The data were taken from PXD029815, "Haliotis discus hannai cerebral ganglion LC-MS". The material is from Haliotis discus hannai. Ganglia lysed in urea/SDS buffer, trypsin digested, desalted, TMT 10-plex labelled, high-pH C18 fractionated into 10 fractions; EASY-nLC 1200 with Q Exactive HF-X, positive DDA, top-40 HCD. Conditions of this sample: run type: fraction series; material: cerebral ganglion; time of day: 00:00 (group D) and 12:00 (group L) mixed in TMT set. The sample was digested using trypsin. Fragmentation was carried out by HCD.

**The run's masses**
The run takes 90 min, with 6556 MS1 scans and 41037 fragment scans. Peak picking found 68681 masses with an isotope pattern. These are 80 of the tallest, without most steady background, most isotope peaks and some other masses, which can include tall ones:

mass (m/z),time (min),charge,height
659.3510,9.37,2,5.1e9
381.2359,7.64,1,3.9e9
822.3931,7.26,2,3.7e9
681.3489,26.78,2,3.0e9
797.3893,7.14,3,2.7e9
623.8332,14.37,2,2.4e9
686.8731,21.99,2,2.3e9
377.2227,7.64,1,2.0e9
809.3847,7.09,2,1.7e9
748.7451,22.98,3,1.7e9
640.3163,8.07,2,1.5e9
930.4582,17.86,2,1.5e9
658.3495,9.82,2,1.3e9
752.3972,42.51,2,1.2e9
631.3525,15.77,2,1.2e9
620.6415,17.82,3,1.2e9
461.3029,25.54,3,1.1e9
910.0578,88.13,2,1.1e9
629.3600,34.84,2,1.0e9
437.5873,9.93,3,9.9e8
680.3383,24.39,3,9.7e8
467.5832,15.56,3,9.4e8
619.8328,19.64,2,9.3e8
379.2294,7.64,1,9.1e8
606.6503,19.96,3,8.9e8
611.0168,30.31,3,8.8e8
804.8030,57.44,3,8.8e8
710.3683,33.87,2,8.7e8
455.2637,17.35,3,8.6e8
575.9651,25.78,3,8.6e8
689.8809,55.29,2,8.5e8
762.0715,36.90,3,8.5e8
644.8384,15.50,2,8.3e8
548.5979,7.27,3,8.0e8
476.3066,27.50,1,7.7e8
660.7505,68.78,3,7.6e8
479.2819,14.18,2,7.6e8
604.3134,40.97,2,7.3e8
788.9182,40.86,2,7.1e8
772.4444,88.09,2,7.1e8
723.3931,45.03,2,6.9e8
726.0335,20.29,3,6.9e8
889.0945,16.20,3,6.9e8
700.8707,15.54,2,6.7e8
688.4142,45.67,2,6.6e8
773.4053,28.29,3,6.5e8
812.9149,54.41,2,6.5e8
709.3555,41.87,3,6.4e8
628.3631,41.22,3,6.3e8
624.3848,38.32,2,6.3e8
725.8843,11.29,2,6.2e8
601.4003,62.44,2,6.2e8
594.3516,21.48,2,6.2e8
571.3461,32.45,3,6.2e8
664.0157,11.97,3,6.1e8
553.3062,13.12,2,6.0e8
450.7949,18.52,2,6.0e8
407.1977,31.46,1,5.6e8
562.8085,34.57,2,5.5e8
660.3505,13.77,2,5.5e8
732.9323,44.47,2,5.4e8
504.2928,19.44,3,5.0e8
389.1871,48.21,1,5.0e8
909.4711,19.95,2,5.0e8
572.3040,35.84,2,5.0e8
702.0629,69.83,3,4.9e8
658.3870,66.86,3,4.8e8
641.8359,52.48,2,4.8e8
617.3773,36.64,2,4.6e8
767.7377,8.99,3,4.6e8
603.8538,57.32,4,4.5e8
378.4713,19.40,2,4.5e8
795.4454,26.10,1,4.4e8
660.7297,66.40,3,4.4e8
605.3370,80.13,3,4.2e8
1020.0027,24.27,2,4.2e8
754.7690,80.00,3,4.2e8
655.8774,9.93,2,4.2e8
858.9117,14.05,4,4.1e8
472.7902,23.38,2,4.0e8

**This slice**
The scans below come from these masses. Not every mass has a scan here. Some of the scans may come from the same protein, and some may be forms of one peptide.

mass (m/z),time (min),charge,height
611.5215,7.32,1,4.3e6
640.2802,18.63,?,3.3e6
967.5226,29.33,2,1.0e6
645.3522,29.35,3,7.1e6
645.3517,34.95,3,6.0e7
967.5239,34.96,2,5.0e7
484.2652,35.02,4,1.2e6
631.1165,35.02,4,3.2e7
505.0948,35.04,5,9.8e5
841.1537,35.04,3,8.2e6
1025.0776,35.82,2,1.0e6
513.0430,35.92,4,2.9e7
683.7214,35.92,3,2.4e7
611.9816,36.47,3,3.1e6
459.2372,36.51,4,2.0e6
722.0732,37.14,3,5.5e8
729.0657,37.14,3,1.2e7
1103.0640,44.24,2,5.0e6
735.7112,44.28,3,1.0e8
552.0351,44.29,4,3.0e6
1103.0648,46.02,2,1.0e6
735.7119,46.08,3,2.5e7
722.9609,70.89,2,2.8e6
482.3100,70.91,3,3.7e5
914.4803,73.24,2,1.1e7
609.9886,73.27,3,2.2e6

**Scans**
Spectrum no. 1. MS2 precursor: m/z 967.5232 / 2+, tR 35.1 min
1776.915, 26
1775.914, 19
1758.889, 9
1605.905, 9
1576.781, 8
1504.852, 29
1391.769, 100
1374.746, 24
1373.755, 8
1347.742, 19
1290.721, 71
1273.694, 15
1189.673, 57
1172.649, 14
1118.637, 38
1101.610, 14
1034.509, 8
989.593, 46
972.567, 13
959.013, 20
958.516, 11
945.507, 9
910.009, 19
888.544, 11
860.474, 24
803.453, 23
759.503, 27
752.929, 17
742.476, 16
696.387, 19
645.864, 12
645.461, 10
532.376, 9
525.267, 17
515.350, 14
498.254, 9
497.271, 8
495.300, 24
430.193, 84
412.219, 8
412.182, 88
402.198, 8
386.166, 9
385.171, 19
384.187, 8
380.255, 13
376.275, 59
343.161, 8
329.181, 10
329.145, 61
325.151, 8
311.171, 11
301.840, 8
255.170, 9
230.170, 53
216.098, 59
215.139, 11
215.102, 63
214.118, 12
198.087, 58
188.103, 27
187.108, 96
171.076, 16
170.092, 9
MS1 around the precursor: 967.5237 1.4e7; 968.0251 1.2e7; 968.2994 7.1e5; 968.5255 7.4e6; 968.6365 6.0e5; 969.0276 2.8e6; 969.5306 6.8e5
Likeliest peptide: DVNTLTTAETENLRK(+229.16)
Assignment confidence: 99%
Other candidates: none
Source protein: Hemocyanin type 1 (A0A7R6RYX0, Haliotis discus)
Peak labels: 187.11 a2, 188.10 int. NT-28, 198.09 int. NT-18, 214.12 int. VN, 215.10 b2, 215.14 int. TL, 216.10 int. NT, 230.17 whole tag, 311.17 int. NTL-18, 329.15 b3, 329.18 int. NTL, 376.28 y1, 402.20 a4, 412.18 b4-18, 430.19 b4, 515.35 y2-17, 525.27 b5-18, 532.38 y2, 645.46 y3, 645.86 y9(2+), 696.39 y10(2+), 742.48 y4-17, 752.93 y11(2+), 759.50 y4, 803.45 y12(2+), 860.47 y13(2+), 888.54 y5, 910.01 y14(2+), 958.52 precursor-18(2+), 959.01 precursor-17(2+), 972.57 y6-17, 989.59 y6, 1101.61 y7-17, 1118.64 y7, 1172.65 y8-17, 1189.67 y8, 1273.69 y9-17, 1290.72 y9, 1373.76 y10-18, 1374.75 y10-17, 1391.77 y10, 1504.85 y11, 1605.91 y12

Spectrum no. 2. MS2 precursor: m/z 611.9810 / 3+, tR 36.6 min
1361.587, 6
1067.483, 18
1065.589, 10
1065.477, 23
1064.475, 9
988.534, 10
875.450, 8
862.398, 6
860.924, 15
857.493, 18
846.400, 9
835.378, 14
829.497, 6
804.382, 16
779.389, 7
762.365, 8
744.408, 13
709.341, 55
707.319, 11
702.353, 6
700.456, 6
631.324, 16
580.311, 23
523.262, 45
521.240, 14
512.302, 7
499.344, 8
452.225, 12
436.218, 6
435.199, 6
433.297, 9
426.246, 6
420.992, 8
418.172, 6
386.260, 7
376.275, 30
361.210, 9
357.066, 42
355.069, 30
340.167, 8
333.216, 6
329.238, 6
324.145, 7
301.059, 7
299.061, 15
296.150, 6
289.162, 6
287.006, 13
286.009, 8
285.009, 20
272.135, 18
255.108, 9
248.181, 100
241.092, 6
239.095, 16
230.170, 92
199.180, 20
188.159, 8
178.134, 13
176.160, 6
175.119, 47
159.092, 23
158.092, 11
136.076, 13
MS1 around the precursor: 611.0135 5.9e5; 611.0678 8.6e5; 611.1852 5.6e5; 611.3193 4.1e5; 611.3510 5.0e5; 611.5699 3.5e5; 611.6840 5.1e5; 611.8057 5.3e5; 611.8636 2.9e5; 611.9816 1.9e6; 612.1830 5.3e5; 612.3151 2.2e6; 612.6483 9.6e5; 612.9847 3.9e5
Likeliest peptide: (+229.16)-ILGGSAEMHWAYNR
Assignment confidence: 99%
Other candidates: none
Source protein: Hemocyanin type 1 (A0A7R6RYX0, Haliotis discus)
Peak labels: 136.08 imm. Y, 158.09 y1-17, 159.09 imm. W, 175.12 y1, 230.17 whole tag, 272.14 y2-17, 289.16 y2, 435.20 y3-17, 452.23 y3, 523.26 y4, 709.34 y5, 829.50 a7, 846.40 y6, 857.49 b7, 988.53 b8

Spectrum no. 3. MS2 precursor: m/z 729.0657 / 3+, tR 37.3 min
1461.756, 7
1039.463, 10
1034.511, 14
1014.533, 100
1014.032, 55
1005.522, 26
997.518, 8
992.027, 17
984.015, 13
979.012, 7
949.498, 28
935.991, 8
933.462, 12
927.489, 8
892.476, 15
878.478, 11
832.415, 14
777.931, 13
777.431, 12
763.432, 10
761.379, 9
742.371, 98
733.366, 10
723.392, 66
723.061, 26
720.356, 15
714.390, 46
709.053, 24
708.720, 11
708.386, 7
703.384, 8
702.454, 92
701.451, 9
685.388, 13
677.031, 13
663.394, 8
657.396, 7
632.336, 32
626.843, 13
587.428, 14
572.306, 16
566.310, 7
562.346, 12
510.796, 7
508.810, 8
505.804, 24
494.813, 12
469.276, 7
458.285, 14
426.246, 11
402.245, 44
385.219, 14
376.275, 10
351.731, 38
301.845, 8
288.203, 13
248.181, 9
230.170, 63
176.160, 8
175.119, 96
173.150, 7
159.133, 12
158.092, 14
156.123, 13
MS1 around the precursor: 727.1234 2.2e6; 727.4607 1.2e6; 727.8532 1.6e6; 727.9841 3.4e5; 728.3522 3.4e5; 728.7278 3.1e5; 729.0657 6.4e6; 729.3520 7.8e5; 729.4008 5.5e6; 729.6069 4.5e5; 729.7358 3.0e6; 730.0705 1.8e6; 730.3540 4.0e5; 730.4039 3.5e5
Likeliest peptide: not identified

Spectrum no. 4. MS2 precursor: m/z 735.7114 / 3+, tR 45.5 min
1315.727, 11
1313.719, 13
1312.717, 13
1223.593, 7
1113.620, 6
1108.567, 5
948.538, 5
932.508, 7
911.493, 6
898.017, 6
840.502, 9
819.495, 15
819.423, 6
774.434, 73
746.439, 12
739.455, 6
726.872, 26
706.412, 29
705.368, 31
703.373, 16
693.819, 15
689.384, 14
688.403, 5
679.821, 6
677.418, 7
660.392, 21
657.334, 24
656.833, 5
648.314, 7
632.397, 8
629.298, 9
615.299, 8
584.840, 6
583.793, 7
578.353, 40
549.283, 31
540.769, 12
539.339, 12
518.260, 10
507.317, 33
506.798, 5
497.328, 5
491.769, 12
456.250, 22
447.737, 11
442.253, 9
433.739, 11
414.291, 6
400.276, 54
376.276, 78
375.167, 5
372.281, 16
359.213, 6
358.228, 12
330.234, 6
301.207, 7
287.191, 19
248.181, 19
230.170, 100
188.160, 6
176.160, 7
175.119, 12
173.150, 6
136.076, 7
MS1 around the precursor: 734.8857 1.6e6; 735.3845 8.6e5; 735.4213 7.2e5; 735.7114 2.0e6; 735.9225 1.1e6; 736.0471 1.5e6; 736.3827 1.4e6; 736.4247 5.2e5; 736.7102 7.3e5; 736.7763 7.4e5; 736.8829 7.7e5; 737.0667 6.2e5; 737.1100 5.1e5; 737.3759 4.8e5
Likeliest peptide: (+229.16)-GLPYNHAN(+0.98)C(+57.02)EIQAMK(+229.16)
Assignment confidence: 99%
Other candidates: none
Source protein: Hemocyanin type 1 (A0A7R6RYX0, Haliotis discus)
Peak labels: 136.08 imm. Y, 230.17 whole tag, 287.19 b1, 372.28 a2, 375.17 int. PYN, 376.28 y1, 400.28 b2, 447.74 b6-17(2+), 456.25 b6(2+), 491.77 b7(2+), 497.33 b3, 507.32 y2, 540.77 b8-17(2+), 549.28 b8(2+), 578.35 y3, 629.30 b9(2+), 632.40 a4, 660.39 b4, 688.40 y4-18, 689.38 y4-17, 693.82 b10(2+), 706.41 y4, 746.44 a5, 774.43 b5, 819.50 y5, 911.49 b6, 948.54 y6, 1108.57 y7, 1223.59 y8

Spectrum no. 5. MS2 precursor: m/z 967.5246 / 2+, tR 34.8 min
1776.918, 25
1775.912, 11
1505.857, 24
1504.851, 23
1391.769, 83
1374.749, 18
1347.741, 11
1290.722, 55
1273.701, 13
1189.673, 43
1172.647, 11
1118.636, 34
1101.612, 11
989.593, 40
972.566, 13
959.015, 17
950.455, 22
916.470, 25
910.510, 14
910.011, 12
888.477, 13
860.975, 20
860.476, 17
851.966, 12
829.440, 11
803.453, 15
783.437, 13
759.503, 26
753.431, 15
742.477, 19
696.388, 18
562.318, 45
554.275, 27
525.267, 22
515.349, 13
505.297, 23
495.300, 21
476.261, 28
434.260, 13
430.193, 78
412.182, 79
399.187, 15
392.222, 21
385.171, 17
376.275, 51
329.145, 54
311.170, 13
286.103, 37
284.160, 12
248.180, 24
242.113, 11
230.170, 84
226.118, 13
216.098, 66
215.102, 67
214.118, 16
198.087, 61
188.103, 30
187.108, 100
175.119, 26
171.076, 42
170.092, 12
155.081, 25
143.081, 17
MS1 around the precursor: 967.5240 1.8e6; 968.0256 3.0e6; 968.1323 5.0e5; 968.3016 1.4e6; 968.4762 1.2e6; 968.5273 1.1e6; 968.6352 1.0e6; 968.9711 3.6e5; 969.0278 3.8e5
The same precursor as scan 1 and at about the same time. Recurring here: that scan's y8, y9, y10, y10(2+), y11, y12(2+), y13(2+) and y14(2+).
Likeliest peptide: DVNTLTTAETENLRK(+229.16)
Assignment confidence: 99%
Other candidates: none
Source protein: Hemocyanin type 1 (A0A7R6RYX0, Haliotis discus)
Peak labels: 187.11 a2, 188.10 int. NT-28, 198.09 int. NT-18, 214.12 int. VN, 215.10 b2, 216.10 int. NT, 230.17 whole tag, 329.15 b3, 376.28 y1, 412.18 b4-18, 430.19 b4, 515.35 y2-17, 525.27 b5-18, 696.39 y10(2+), 742.48 y4-17, 759.50 y4, 803.45 y12(2+), 851.97 y13-17(2+), 860.48 y13(2+), 860.98 y13(2+) M+1, 910.01 y14(2+), 910.51 y14(2+) M+1, 959.02 precursor-17(2+), 972.57 y6-17, 989.59 y6, 1101.61 y7-17, 1118.64 y7, 1172.65 y8-17, 1189.67 y8, 1273.70 y9-17, 1290.72 y9, 1374.75 y10-17, 1391.77 y10, 1504.85 y11, 1505.86 y11 M+1

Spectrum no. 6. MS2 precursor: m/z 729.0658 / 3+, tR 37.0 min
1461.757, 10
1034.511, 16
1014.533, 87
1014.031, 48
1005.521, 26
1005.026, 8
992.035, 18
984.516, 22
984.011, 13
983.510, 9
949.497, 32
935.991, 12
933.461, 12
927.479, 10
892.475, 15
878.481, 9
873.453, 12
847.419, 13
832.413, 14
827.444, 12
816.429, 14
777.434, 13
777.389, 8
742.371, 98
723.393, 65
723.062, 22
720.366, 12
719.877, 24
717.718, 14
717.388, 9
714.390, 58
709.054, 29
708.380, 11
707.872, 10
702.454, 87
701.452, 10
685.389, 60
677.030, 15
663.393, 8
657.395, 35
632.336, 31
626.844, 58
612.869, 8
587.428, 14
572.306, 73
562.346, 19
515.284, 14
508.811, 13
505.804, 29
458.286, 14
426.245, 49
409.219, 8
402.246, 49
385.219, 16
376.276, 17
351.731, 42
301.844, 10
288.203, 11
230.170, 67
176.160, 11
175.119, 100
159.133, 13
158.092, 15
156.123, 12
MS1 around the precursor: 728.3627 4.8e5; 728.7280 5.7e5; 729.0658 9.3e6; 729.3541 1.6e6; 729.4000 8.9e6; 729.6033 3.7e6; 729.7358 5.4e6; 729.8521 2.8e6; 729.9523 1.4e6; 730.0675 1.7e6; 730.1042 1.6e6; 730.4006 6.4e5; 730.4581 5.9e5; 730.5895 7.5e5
Likeliest peptide: none found

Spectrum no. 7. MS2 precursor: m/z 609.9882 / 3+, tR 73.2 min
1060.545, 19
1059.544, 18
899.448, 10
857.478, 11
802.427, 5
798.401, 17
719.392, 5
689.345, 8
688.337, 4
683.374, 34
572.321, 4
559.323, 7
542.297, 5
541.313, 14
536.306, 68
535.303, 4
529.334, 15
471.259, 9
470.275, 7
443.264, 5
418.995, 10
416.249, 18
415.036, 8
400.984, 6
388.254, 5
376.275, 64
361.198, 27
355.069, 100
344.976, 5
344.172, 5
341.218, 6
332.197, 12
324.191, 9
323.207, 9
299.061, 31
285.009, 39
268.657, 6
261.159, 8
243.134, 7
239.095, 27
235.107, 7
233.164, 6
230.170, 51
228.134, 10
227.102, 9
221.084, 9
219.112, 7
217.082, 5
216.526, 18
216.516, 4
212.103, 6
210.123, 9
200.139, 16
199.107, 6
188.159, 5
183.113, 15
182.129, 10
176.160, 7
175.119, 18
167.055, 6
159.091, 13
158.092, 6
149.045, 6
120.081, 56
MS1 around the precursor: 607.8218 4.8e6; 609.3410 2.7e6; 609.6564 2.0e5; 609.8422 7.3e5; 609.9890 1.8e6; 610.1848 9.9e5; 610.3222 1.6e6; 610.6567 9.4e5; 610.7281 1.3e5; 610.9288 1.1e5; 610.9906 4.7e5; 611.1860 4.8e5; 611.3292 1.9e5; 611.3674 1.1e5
Likeliest peptide: QVLFALEQTDFC(+57.02)K(+229.16)
Assignment confidence: 99%
Other candidates: none
Source protein: Hemocyanin type 1 (A0A7R6RYX0, Haliotis discus)
Peak labels: 120.08 imm. F, 200.14 a2, 210.12 b2-18, 228.13 b2, 230.17 whole tag, 268.66 y2(2+), 323.21 b3-18, 324.19 b3-17, 332.20 int. LFA, 341.22 b3, 376.28 y1, 470.28 b4-18, 471.26 b4-17, 536.31 y2, 541.31 b5-18, 542.30 b5-17, 559.32 b5, 683.37 y3, 798.40 y4, 899.45 y5

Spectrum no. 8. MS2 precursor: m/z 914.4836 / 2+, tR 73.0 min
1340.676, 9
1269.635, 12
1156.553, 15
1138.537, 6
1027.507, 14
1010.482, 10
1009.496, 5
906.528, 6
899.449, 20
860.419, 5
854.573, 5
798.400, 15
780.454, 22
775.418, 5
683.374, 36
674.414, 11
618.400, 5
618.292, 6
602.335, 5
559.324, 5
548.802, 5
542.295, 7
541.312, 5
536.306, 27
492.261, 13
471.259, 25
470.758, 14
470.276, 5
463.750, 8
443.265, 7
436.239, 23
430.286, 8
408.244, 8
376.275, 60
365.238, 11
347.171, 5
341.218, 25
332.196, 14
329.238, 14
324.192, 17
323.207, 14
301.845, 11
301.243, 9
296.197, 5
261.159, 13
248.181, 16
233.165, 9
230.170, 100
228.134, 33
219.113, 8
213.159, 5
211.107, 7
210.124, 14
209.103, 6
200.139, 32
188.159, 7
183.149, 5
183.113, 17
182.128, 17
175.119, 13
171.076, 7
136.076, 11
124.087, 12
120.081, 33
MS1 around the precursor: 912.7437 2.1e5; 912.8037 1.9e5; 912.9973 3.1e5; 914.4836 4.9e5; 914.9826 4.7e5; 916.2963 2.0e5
Same neutral mass as scan 7, in a different charge state and at about the same time. The peaks in common include that scan's b2, b3, b5, y1, y2, y3, y4 and y5.
Likeliest peptide: QVLFALEQTDFC(+57.02)K(+229.16)
Assignment confidence: 99%
Other candidates: none
Source protein: Hemocyanin type 1 (A0A7R6RYX0, Haliotis discus)
Peak labels: 120.08 imm. F, 200.14 a2, 210.12 b2-18, 211.11 b2-17, 213.16 int. VL, 219.11 int. FA, 228.13 b2, 230.17 whole tag, 233.17 int. LF-28, 261.16 int. LF, 323.21 b3-18, 324.19 b3-17, 332.20 int. LFA, 341.22 b3, 376.28 y1, 470.28 b4-18, 471.26 b4-17, 536.31 y2, 541.31 b5-18, 542.30 b5-17, 559.32 b5, 683.37 y3, 798.40 y4, 899.45 y5, 1009.50 y6-18, 1010.48 y6-17, 1027.51 y6, 1138.54 y7-18, 1156.55 y7, 1269.64 y8, 1340.68 y9

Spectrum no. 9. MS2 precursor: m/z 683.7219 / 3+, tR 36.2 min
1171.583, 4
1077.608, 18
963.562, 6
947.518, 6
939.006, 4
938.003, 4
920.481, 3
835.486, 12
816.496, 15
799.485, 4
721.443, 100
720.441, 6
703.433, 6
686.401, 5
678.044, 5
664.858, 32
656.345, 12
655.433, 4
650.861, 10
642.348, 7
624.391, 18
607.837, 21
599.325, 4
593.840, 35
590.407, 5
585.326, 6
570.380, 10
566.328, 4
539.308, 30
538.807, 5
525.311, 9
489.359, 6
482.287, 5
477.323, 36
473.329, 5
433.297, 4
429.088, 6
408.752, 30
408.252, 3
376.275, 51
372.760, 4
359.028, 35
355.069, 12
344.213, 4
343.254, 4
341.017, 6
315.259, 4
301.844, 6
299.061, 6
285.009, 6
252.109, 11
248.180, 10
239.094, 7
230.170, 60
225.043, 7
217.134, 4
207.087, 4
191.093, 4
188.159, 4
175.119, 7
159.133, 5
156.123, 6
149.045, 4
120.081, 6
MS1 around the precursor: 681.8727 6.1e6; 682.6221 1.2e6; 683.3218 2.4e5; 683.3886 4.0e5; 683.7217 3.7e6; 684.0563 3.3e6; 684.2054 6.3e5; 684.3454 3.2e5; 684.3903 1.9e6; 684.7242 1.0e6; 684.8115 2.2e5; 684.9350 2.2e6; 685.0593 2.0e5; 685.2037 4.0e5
Likeliest peptide: (+229.16)-NK(+229.16)DFNHNPFTK(+229.16)
Assignment confidence: 99%
Other candidates: none
Source protein: Hemocyanin type 1 (A0A7R6RYX0, Haliotis discus)
Peak labels: 120.08 imm. F, 230.17 whole tag, 252.11 int. NH, 344.21 b1, 376.28 y1, 408.75 b3(2+), 477.32 y2, 482.29 b4(2+), 539.31 b5(2+), 599.33 b6-17(2+), 607.84 b6(2+), 624.39 y3, 656.35 b7-17(2+), 664.86 b7(2+), 678.04 precursor-17(3+), 703.43 y4-18, 721.44 y4, 816.50 b3, 835.49 y5, 963.56 b4, 1077.61 b5

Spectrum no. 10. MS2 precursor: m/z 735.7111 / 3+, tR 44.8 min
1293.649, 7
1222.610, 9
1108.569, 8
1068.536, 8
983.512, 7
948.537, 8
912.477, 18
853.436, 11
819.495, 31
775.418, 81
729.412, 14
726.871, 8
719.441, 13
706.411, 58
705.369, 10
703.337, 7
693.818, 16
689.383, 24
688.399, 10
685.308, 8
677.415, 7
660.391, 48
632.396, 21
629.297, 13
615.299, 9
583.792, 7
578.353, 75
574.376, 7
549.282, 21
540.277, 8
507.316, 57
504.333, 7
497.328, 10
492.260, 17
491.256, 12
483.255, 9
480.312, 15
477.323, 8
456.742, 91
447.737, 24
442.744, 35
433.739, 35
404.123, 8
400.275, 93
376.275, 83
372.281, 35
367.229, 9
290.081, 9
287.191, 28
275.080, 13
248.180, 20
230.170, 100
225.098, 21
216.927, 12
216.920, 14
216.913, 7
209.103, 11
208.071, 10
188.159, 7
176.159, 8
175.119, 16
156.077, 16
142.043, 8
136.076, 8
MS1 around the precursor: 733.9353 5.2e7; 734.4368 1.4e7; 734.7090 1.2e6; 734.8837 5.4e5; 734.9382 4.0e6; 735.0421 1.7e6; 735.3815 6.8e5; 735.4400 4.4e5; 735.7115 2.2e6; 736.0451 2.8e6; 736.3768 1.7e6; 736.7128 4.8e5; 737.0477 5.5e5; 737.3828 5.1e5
Same precursor as scan 4. A modification may sit on another residue here, which would move the fragments between the two sites. The peaks in common include that scan's b10(2+), y1, y2, y3, y4, y5, y6 and y7.
Likeliest peptide: (+229.16)-GLPYN(+0.98)HANC(+57.02)EIQAMK(+229.16)
Assignment confidence: 99%
Other candidates: none
Source protein: Hemocyanin type 1 (A0A7R6RYX0, Haliotis discus)
Peak labels: 136.08 imm. Y, 209.10 int. HA, 230.17 whole tag, 275.08 int. NC(+57.02), 287.19 b1, 290.08 int. C(+57.02)E, 372.28 a2, 376.28 y1, 400.28 b2, 404.12 int. NC(+57.02)E, 447.74 b6-18(2+), 456.74 b6(2+), 483.26 b7-18(2+), 492.26 b7(2+), 497.33 b3, 507.32 y2, 540.28 b8-18(2+), 549.28 b8(2+), 578.35 y3, 629.30 b9(2+), 632.40 a4, 660.39 b4, 685.31 b10-17(2+), 688.40 y4-18, 689.38 y4-17, 693.82 b10(2+), 706.41 y4, 775.42 b5, 819.50 y5, 912.48 b6, 948.54 y6, 983.51 b7, 1108.57 y7, 1222.61 y8, 1293.65 y9

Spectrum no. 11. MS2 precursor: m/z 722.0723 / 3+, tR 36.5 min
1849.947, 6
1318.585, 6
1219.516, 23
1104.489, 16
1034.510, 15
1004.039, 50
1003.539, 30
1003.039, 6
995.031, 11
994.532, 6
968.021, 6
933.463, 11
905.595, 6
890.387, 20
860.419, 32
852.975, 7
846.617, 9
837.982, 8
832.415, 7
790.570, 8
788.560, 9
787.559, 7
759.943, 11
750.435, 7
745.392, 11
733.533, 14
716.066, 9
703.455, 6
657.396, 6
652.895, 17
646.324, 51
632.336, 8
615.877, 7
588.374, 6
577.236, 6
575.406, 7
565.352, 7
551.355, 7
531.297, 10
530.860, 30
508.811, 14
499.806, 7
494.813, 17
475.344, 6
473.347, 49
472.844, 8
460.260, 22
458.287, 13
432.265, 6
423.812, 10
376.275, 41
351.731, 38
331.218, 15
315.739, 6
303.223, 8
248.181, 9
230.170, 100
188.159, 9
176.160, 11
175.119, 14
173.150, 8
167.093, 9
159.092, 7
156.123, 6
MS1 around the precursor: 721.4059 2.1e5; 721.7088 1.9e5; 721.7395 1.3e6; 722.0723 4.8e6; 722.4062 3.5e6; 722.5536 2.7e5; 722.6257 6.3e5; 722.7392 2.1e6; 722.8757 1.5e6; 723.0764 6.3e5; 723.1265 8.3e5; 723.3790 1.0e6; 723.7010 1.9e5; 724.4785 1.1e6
Likeliest peptide: (+229.16)-K(+229.16)DVNTLTTAETENLR as its M+1 isotope
Assignment confidence: 99%
Other candidates: none
Source protein: Hemocyanin type 1 (A0A7R6RYX0, Haliotis discus)
Peak labels: 175.12 y1, 230.17 whole tag, 351.73 b2(2+), 458.29 b4(2+), 499.81 b5-18(2+), 508.81 b5(2+), 565.35 b6(2+), 615.88 b7(2+), 632.34 y5, 657.40 b8-18(2+), 716.07 precursor-17(3+), 832.42 y7, 933.46 y8, 1034.51 y9

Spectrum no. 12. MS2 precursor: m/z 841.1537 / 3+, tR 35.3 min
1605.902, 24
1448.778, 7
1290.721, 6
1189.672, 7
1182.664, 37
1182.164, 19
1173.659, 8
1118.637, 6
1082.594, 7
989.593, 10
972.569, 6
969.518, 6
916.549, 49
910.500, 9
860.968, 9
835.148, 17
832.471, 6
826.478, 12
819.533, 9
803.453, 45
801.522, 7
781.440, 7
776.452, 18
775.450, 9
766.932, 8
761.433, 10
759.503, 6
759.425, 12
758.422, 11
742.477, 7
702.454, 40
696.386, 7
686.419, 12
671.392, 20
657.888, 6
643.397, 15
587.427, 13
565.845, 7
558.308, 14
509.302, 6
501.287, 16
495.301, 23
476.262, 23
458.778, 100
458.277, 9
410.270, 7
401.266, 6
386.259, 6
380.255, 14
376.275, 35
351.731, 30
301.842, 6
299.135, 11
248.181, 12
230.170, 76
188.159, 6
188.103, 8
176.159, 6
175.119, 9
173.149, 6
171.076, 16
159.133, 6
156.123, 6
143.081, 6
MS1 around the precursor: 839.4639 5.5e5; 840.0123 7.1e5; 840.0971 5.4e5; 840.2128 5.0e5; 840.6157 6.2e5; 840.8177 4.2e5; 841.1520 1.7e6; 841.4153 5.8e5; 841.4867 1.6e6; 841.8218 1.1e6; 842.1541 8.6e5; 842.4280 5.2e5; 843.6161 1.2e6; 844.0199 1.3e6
Compared with scan 5, this peptide measures about 587.40 Da heavier. Recurring here: scan 5's y1, y4, y6, y7, y8, y9, y10(2+) and y12(2+). Moved by the same mass: scan 5's b3 to 916.55 (b4 here).
Likeliest peptide: (+229.16)-K(+229.16)DVN(+0.98)TLTTAETENLRK(+229.16)
Assignment confidence: 99%
Other candidates: none
Source protein: Hemocyanin type 1 (A0A7R6RYX0, Haliotis discus)
Peak labels: 230.17 whole tag, 351.73 b2(2+), 376.28 y1, 380.26 y4(2+), 401.27 b3(2+), 458.78 b4(2+), 495.30 y6(2+), 509.30 b5(2+), 565.85 b6(2+), 587.43 b1, 657.89 b8-18(2+), 696.39 y10(2+), 702.45 b2, 742.48 y4-17, 758.42 b10-17(2+), 759.50 y4, 766.93 b10(2+), 801.52 b3, 803.45 y12(2+), 835.15 precursor-18(3+), 860.97 y13(2+), 910.50 y14(2+), 916.55 b4, 972.57 y6-17, 989.59 y6, 1118.64 y7, 1189.67 y8, 1290.72 y9, 1605.90 y12

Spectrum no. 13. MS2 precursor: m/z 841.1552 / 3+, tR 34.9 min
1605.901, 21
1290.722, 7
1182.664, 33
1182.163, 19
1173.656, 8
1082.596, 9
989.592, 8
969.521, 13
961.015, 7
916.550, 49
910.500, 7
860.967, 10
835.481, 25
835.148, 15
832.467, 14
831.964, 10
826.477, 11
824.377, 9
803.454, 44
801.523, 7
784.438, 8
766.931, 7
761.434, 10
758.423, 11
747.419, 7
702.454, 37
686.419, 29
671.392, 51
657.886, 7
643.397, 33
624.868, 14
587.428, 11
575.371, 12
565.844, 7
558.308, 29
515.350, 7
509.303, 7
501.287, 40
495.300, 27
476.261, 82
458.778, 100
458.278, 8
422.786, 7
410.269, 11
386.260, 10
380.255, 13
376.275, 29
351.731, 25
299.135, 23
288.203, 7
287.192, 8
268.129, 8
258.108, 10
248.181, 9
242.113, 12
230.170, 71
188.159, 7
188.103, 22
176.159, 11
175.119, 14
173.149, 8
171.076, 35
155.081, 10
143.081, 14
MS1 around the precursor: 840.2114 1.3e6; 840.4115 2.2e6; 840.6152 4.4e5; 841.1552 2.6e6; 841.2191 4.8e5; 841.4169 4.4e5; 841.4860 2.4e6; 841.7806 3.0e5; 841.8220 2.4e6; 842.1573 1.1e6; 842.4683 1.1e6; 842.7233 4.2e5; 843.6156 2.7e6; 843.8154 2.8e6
The same precursor as scan 12 and at about the same time. Shared peaks include that scan's y4(2+), y6, y6(2+), y9, y12, y12(2+), y13(2+) and y14(2+).
Likeliest peptide: (+229.16)-K(+229.16)DVN(+0.98)TLTTAETENLRK(+229.16)
Assignment confidence: 99%
Other candidates: none
Source protein: Hemocyanin type 1 (A0A7R6RYX0, Haliotis discus)
Peak labels: 230.17 whole tag, 351.73 b2(2+), 376.28 y1, 380.26 y4(2+), 458.78 b4(2+), 495.30 y6(2+), 509.30 b5(2+), 515.35 y2-17, 565.84 b6(2+), 587.43 b1, 657.89 b8-18(2+), 702.45 b2, 758.42 b10-17(2+), 766.93 b10(2+), 801.52 b3, 803.45 y12(2+), 835.15 precursor-18(3+), 835.48 precursor-17(3+), 860.97 y13(2+), 910.50 y14(2+), 916.55 b4, 989.59 y6, 1290.72 y9, 1605.90 y12

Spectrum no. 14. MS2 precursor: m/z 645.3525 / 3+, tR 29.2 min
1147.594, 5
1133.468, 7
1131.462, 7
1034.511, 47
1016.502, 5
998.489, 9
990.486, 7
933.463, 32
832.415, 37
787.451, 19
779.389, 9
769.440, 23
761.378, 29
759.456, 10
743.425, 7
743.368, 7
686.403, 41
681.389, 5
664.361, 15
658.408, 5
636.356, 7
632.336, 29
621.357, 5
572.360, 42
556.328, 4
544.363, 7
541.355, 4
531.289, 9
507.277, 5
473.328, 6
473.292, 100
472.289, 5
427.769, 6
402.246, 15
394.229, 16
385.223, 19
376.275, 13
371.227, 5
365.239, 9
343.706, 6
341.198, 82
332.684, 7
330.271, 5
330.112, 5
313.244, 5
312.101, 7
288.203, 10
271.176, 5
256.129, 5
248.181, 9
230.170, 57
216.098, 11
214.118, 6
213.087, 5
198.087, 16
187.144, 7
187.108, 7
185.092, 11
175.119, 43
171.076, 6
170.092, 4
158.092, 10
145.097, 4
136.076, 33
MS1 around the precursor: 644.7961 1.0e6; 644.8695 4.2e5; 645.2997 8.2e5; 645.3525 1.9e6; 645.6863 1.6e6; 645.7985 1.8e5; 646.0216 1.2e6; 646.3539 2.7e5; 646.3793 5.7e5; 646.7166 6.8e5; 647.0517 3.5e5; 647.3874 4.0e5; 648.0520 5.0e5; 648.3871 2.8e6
Likeliest peptide: K(+229.16)DVNTLTTAETENLR
Assignment confidence: 90%
Other candidates: (+229.16)-KDVNTLTTAETENLR 5%
The doubt is over which residue is modified.
Source protein: Hemocyanin type 1 (A0A7R6RYX0, Haliotis discus)
Peak labels (first sequence): 158.09 y1-17, 175.12 y1, 198.09 int. NT-18, 214.12 int. VN, 216.10 int. NT, 230.17 whole tag, 271.18 y2-17, 288.20 y2, 330.27 a1, 343.71 b4(2+), 385.22 y3-17, 394.23 b5(2+), 402.25 y3, 473.29 b2, 531.29 y4, 544.36 a3, 572.36 b3, 632.34 y5, 658.41 a4, 686.40 b4, 743.37 y6-18, 759.46 a5, 761.38 y6, 769.44 b5-18, 787.45 b5, 832.42 y7, 933.46 y8, 1016.50 y9-18, 1034.51 y9, 1147.59 y10

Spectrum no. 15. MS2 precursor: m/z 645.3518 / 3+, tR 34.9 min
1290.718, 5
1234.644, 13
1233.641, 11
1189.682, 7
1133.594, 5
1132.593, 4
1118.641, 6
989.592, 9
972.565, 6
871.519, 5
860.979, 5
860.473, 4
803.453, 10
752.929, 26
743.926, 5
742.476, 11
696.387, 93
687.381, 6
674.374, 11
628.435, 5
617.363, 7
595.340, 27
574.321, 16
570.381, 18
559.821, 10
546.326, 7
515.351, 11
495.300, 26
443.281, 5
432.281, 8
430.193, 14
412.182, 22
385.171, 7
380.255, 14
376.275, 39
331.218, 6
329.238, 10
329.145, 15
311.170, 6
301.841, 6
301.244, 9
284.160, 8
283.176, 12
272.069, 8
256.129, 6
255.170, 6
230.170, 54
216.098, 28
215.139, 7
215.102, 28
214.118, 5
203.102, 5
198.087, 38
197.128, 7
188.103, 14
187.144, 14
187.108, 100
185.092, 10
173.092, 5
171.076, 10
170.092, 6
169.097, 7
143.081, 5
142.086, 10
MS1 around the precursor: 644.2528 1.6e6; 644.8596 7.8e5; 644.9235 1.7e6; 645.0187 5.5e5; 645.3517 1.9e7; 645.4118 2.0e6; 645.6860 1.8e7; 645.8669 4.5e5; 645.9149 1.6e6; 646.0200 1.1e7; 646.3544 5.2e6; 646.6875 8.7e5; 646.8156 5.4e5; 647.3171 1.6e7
The same neutral mass as scan 5, at another charge and at about the same time. Shared peaks include scan 5's y1, y6, y7, y8, y9, y10(2+), y12(2+) and y13(2+).
Likeliest peptide: DVNTLTTAETENLRK(+229.16)
Assignment confidence: 99%
Other candidates: none
Source protein: Hemocyanin type 1 (A0A7R6RYX0, Haliotis discus)
Peak labels: 173.09 int. TA, 185.09 int. TT-18, 187.11 a2, 187.14 int. TL-28, 188.10 int. NT-28, 197.13 int. TL-18, 198.09 int. NT-18, 203.10 int. TT, 214.12 int. VN, 215.10 b2, 215.14 int. TL, 216.10 int. NT, 230.17 whole tag, 329.15 b3, 376.28 y1, 380.26 y4(2+), 412.18 b4-18, 430.19 b4, 495.30 y6(2+), 515.35 y2-17, 559.82 y7(2+), 595.34 y8(2+), 628.44 y3-17, 687.38 y10-18(2+), 696.39 y10(2+), 742.48 y4-17, 743.93 y11-18(2+), 752.93 y11(2+), 803.45 y12(2+), 860.47 y13(2+), 860.98 y13(2+) M+1, 871.52 y5-17, 972.57 y6-17, 989.59 y6, 1118.64 y7, 1189.68 y8, 1290.72 y9

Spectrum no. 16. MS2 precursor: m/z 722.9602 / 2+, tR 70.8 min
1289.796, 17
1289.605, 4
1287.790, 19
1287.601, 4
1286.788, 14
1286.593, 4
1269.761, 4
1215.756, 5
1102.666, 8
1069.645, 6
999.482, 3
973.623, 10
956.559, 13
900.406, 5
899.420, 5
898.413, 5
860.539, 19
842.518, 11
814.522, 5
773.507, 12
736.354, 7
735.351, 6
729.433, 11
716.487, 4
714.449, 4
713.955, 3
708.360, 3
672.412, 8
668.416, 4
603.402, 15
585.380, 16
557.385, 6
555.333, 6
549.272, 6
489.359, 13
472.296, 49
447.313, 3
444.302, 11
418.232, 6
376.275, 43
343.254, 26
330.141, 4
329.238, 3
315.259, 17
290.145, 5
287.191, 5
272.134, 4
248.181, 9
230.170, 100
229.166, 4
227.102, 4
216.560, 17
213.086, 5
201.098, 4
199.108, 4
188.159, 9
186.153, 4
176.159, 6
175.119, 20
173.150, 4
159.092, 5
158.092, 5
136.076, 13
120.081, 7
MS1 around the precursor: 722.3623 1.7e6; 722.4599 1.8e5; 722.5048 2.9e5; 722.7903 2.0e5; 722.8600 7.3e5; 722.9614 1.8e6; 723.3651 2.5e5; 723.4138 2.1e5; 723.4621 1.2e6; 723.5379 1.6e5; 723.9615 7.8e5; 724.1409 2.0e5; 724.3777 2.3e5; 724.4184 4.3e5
Likeliest peptide: (+229.16)-LEISGLNLK(+229.16)
Assignment confidence: 99%
Other candidates: none
Source protein: Hemocyanin type 1 (A0A7R6RYX0, Haliotis discus)
Peak labels: 230.17 whole tag, 315.26 a1, 343.25 b1, 376.28 y1, 444.30 a2, 472.30 b2, 489.36 y2, 557.39 a3, 585.38 b3, 603.40 y3, 672.41 b4, 713.96 precursor-18(2+), 714.45 precursor-17(2+), 716.49 y4, 729.43 b5, 773.51 y5, 814.52 a6, 842.52 b6, 860.54 y6, 956.56 b7, 973.62 y7, 1069.65 b8, 1102.67 y8

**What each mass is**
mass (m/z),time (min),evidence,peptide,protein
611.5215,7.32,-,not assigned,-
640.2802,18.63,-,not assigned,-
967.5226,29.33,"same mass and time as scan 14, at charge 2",K(+229.16)DVNTLTTAETENLR (site uncertain),Hemocyanin type 1 (A0A7R6RYX0)
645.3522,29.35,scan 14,K(+229.16)DVNTLTTAETENLR (site uncertain),Hemocyanin type 1 (A0A7R6RYX0)
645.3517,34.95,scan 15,DVNTLTTAETENLRK(+229.16),Hemocyanin type 1 (A0A7R6RYX0)
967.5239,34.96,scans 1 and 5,DVNTLTTAETENLRK(+229.16),Hemocyanin type 1 (A0A7R6RYX0)
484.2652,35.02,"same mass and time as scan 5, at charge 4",DVNTLTTAETENLRK(+229.16),Hemocyanin type 1 (A0A7R6RYX0)
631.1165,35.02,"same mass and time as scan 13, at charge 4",(+229.16)-K(+229.16)DVN(+0.98)TLTTAETENLRK(+229.16),Hemocyanin type 1 (A0A7R6RYX0)
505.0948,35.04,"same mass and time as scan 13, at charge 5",(+229.16)-K(+229.16)DVN(+0.98)TLTTAETENLRK(+229.16),Hemocyanin type 1 (A0A7R6RYX0)
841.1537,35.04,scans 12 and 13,(+229.16)-K(+229.16)DVN(+0.98)TLTTAETENLRK(+229.16),Hemocyanin type 1 (A0A7R6RYX0)
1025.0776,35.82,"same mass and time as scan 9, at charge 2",(+229.16)-NK(+229.16)DFNHNPFTK(+229.16),Hemocyanin type 1 (A0A7R6RYX0)
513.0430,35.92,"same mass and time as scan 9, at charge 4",(+229.16)-NK(+229.16)DFNHNPFTK(+229.16),Hemocyanin type 1 (A0A7R6RYX0)
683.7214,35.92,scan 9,(+229.16)-NK(+229.16)DFNHNPFTK(+229.16),Hemocyanin type 1 (A0A7R6RYX0)
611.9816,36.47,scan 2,(+229.16)-ILGGSAEMHWAYNR,Hemocyanin type 1 (A0A7R6RYX0)
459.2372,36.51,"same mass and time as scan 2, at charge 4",(+229.16)-ILGGSAEMHWAYNR,Hemocyanin type 1 (A0A7R6RYX0)
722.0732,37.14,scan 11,(+229.16)-K(+229.16)DVNTLTTAETENLR as its M+1 isotope,Hemocyanin type 1 (A0A7R6RYX0)
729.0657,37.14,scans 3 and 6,not assigned,-
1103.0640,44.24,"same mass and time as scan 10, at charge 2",(+229.16)-GLPYN(+0.98)HANC(+57.02)EIQAMK(+229.16),Hemocyanin type 1 (A0A7R6RYX0)
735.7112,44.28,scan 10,(+229.16)-GLPYN(+0.98)HANC(+57.02)EIQAMK(+229.16),Hemocyanin type 1 (A0A7R6RYX0)
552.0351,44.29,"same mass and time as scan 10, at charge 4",(+229.16)-GLPYN(+0.98)HANC(+57.02)EIQAMK(+229.16),Hemocyanin type 1 (A0A7R6RYX0)
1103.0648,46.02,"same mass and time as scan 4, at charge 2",(+229.16)-GLPYNHAN(+0.98)C(+57.02)EIQAMK(+229.16),Hemocyanin type 1 (A0A7R6RYX0)
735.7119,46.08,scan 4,(+229.16)-GLPYNHAN(+0.98)C(+57.02)EIQAMK(+229.16),Hemocyanin type 1 (A0A7R6RYX0)
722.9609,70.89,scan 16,(+229.16)-LEISGLNLK(+229.16),Hemocyanin type 1 (A0A7R6RYX0)
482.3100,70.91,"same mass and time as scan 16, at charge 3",(+229.16)-LEISGLNLK(+229.16),Hemocyanin type 1 (A0A7R6RYX0)
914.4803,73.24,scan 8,QVLFALEQTDFC(+57.02)K(+229.16),Hemocyanin type 1 (A0A7R6RYX0)
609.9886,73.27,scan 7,QVLFALEQTDFC(+57.02)K(+229.16),Hemocyanin type 1 (A0A7R6RYX0)

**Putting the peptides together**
- Scans 1, 2, 4, 5, 7, 8, 9, 10, 11, 12, 13, 14, 15 and 16: 8 peptides of Hemocyanin type 1 (A0A7R6RYX0, Haliotis discus). These scans cover residues 2349-2359, 2380-2388, 2437-2450, 2525-2540, 2668-2680 and 2738-2752 of its 3420 residues.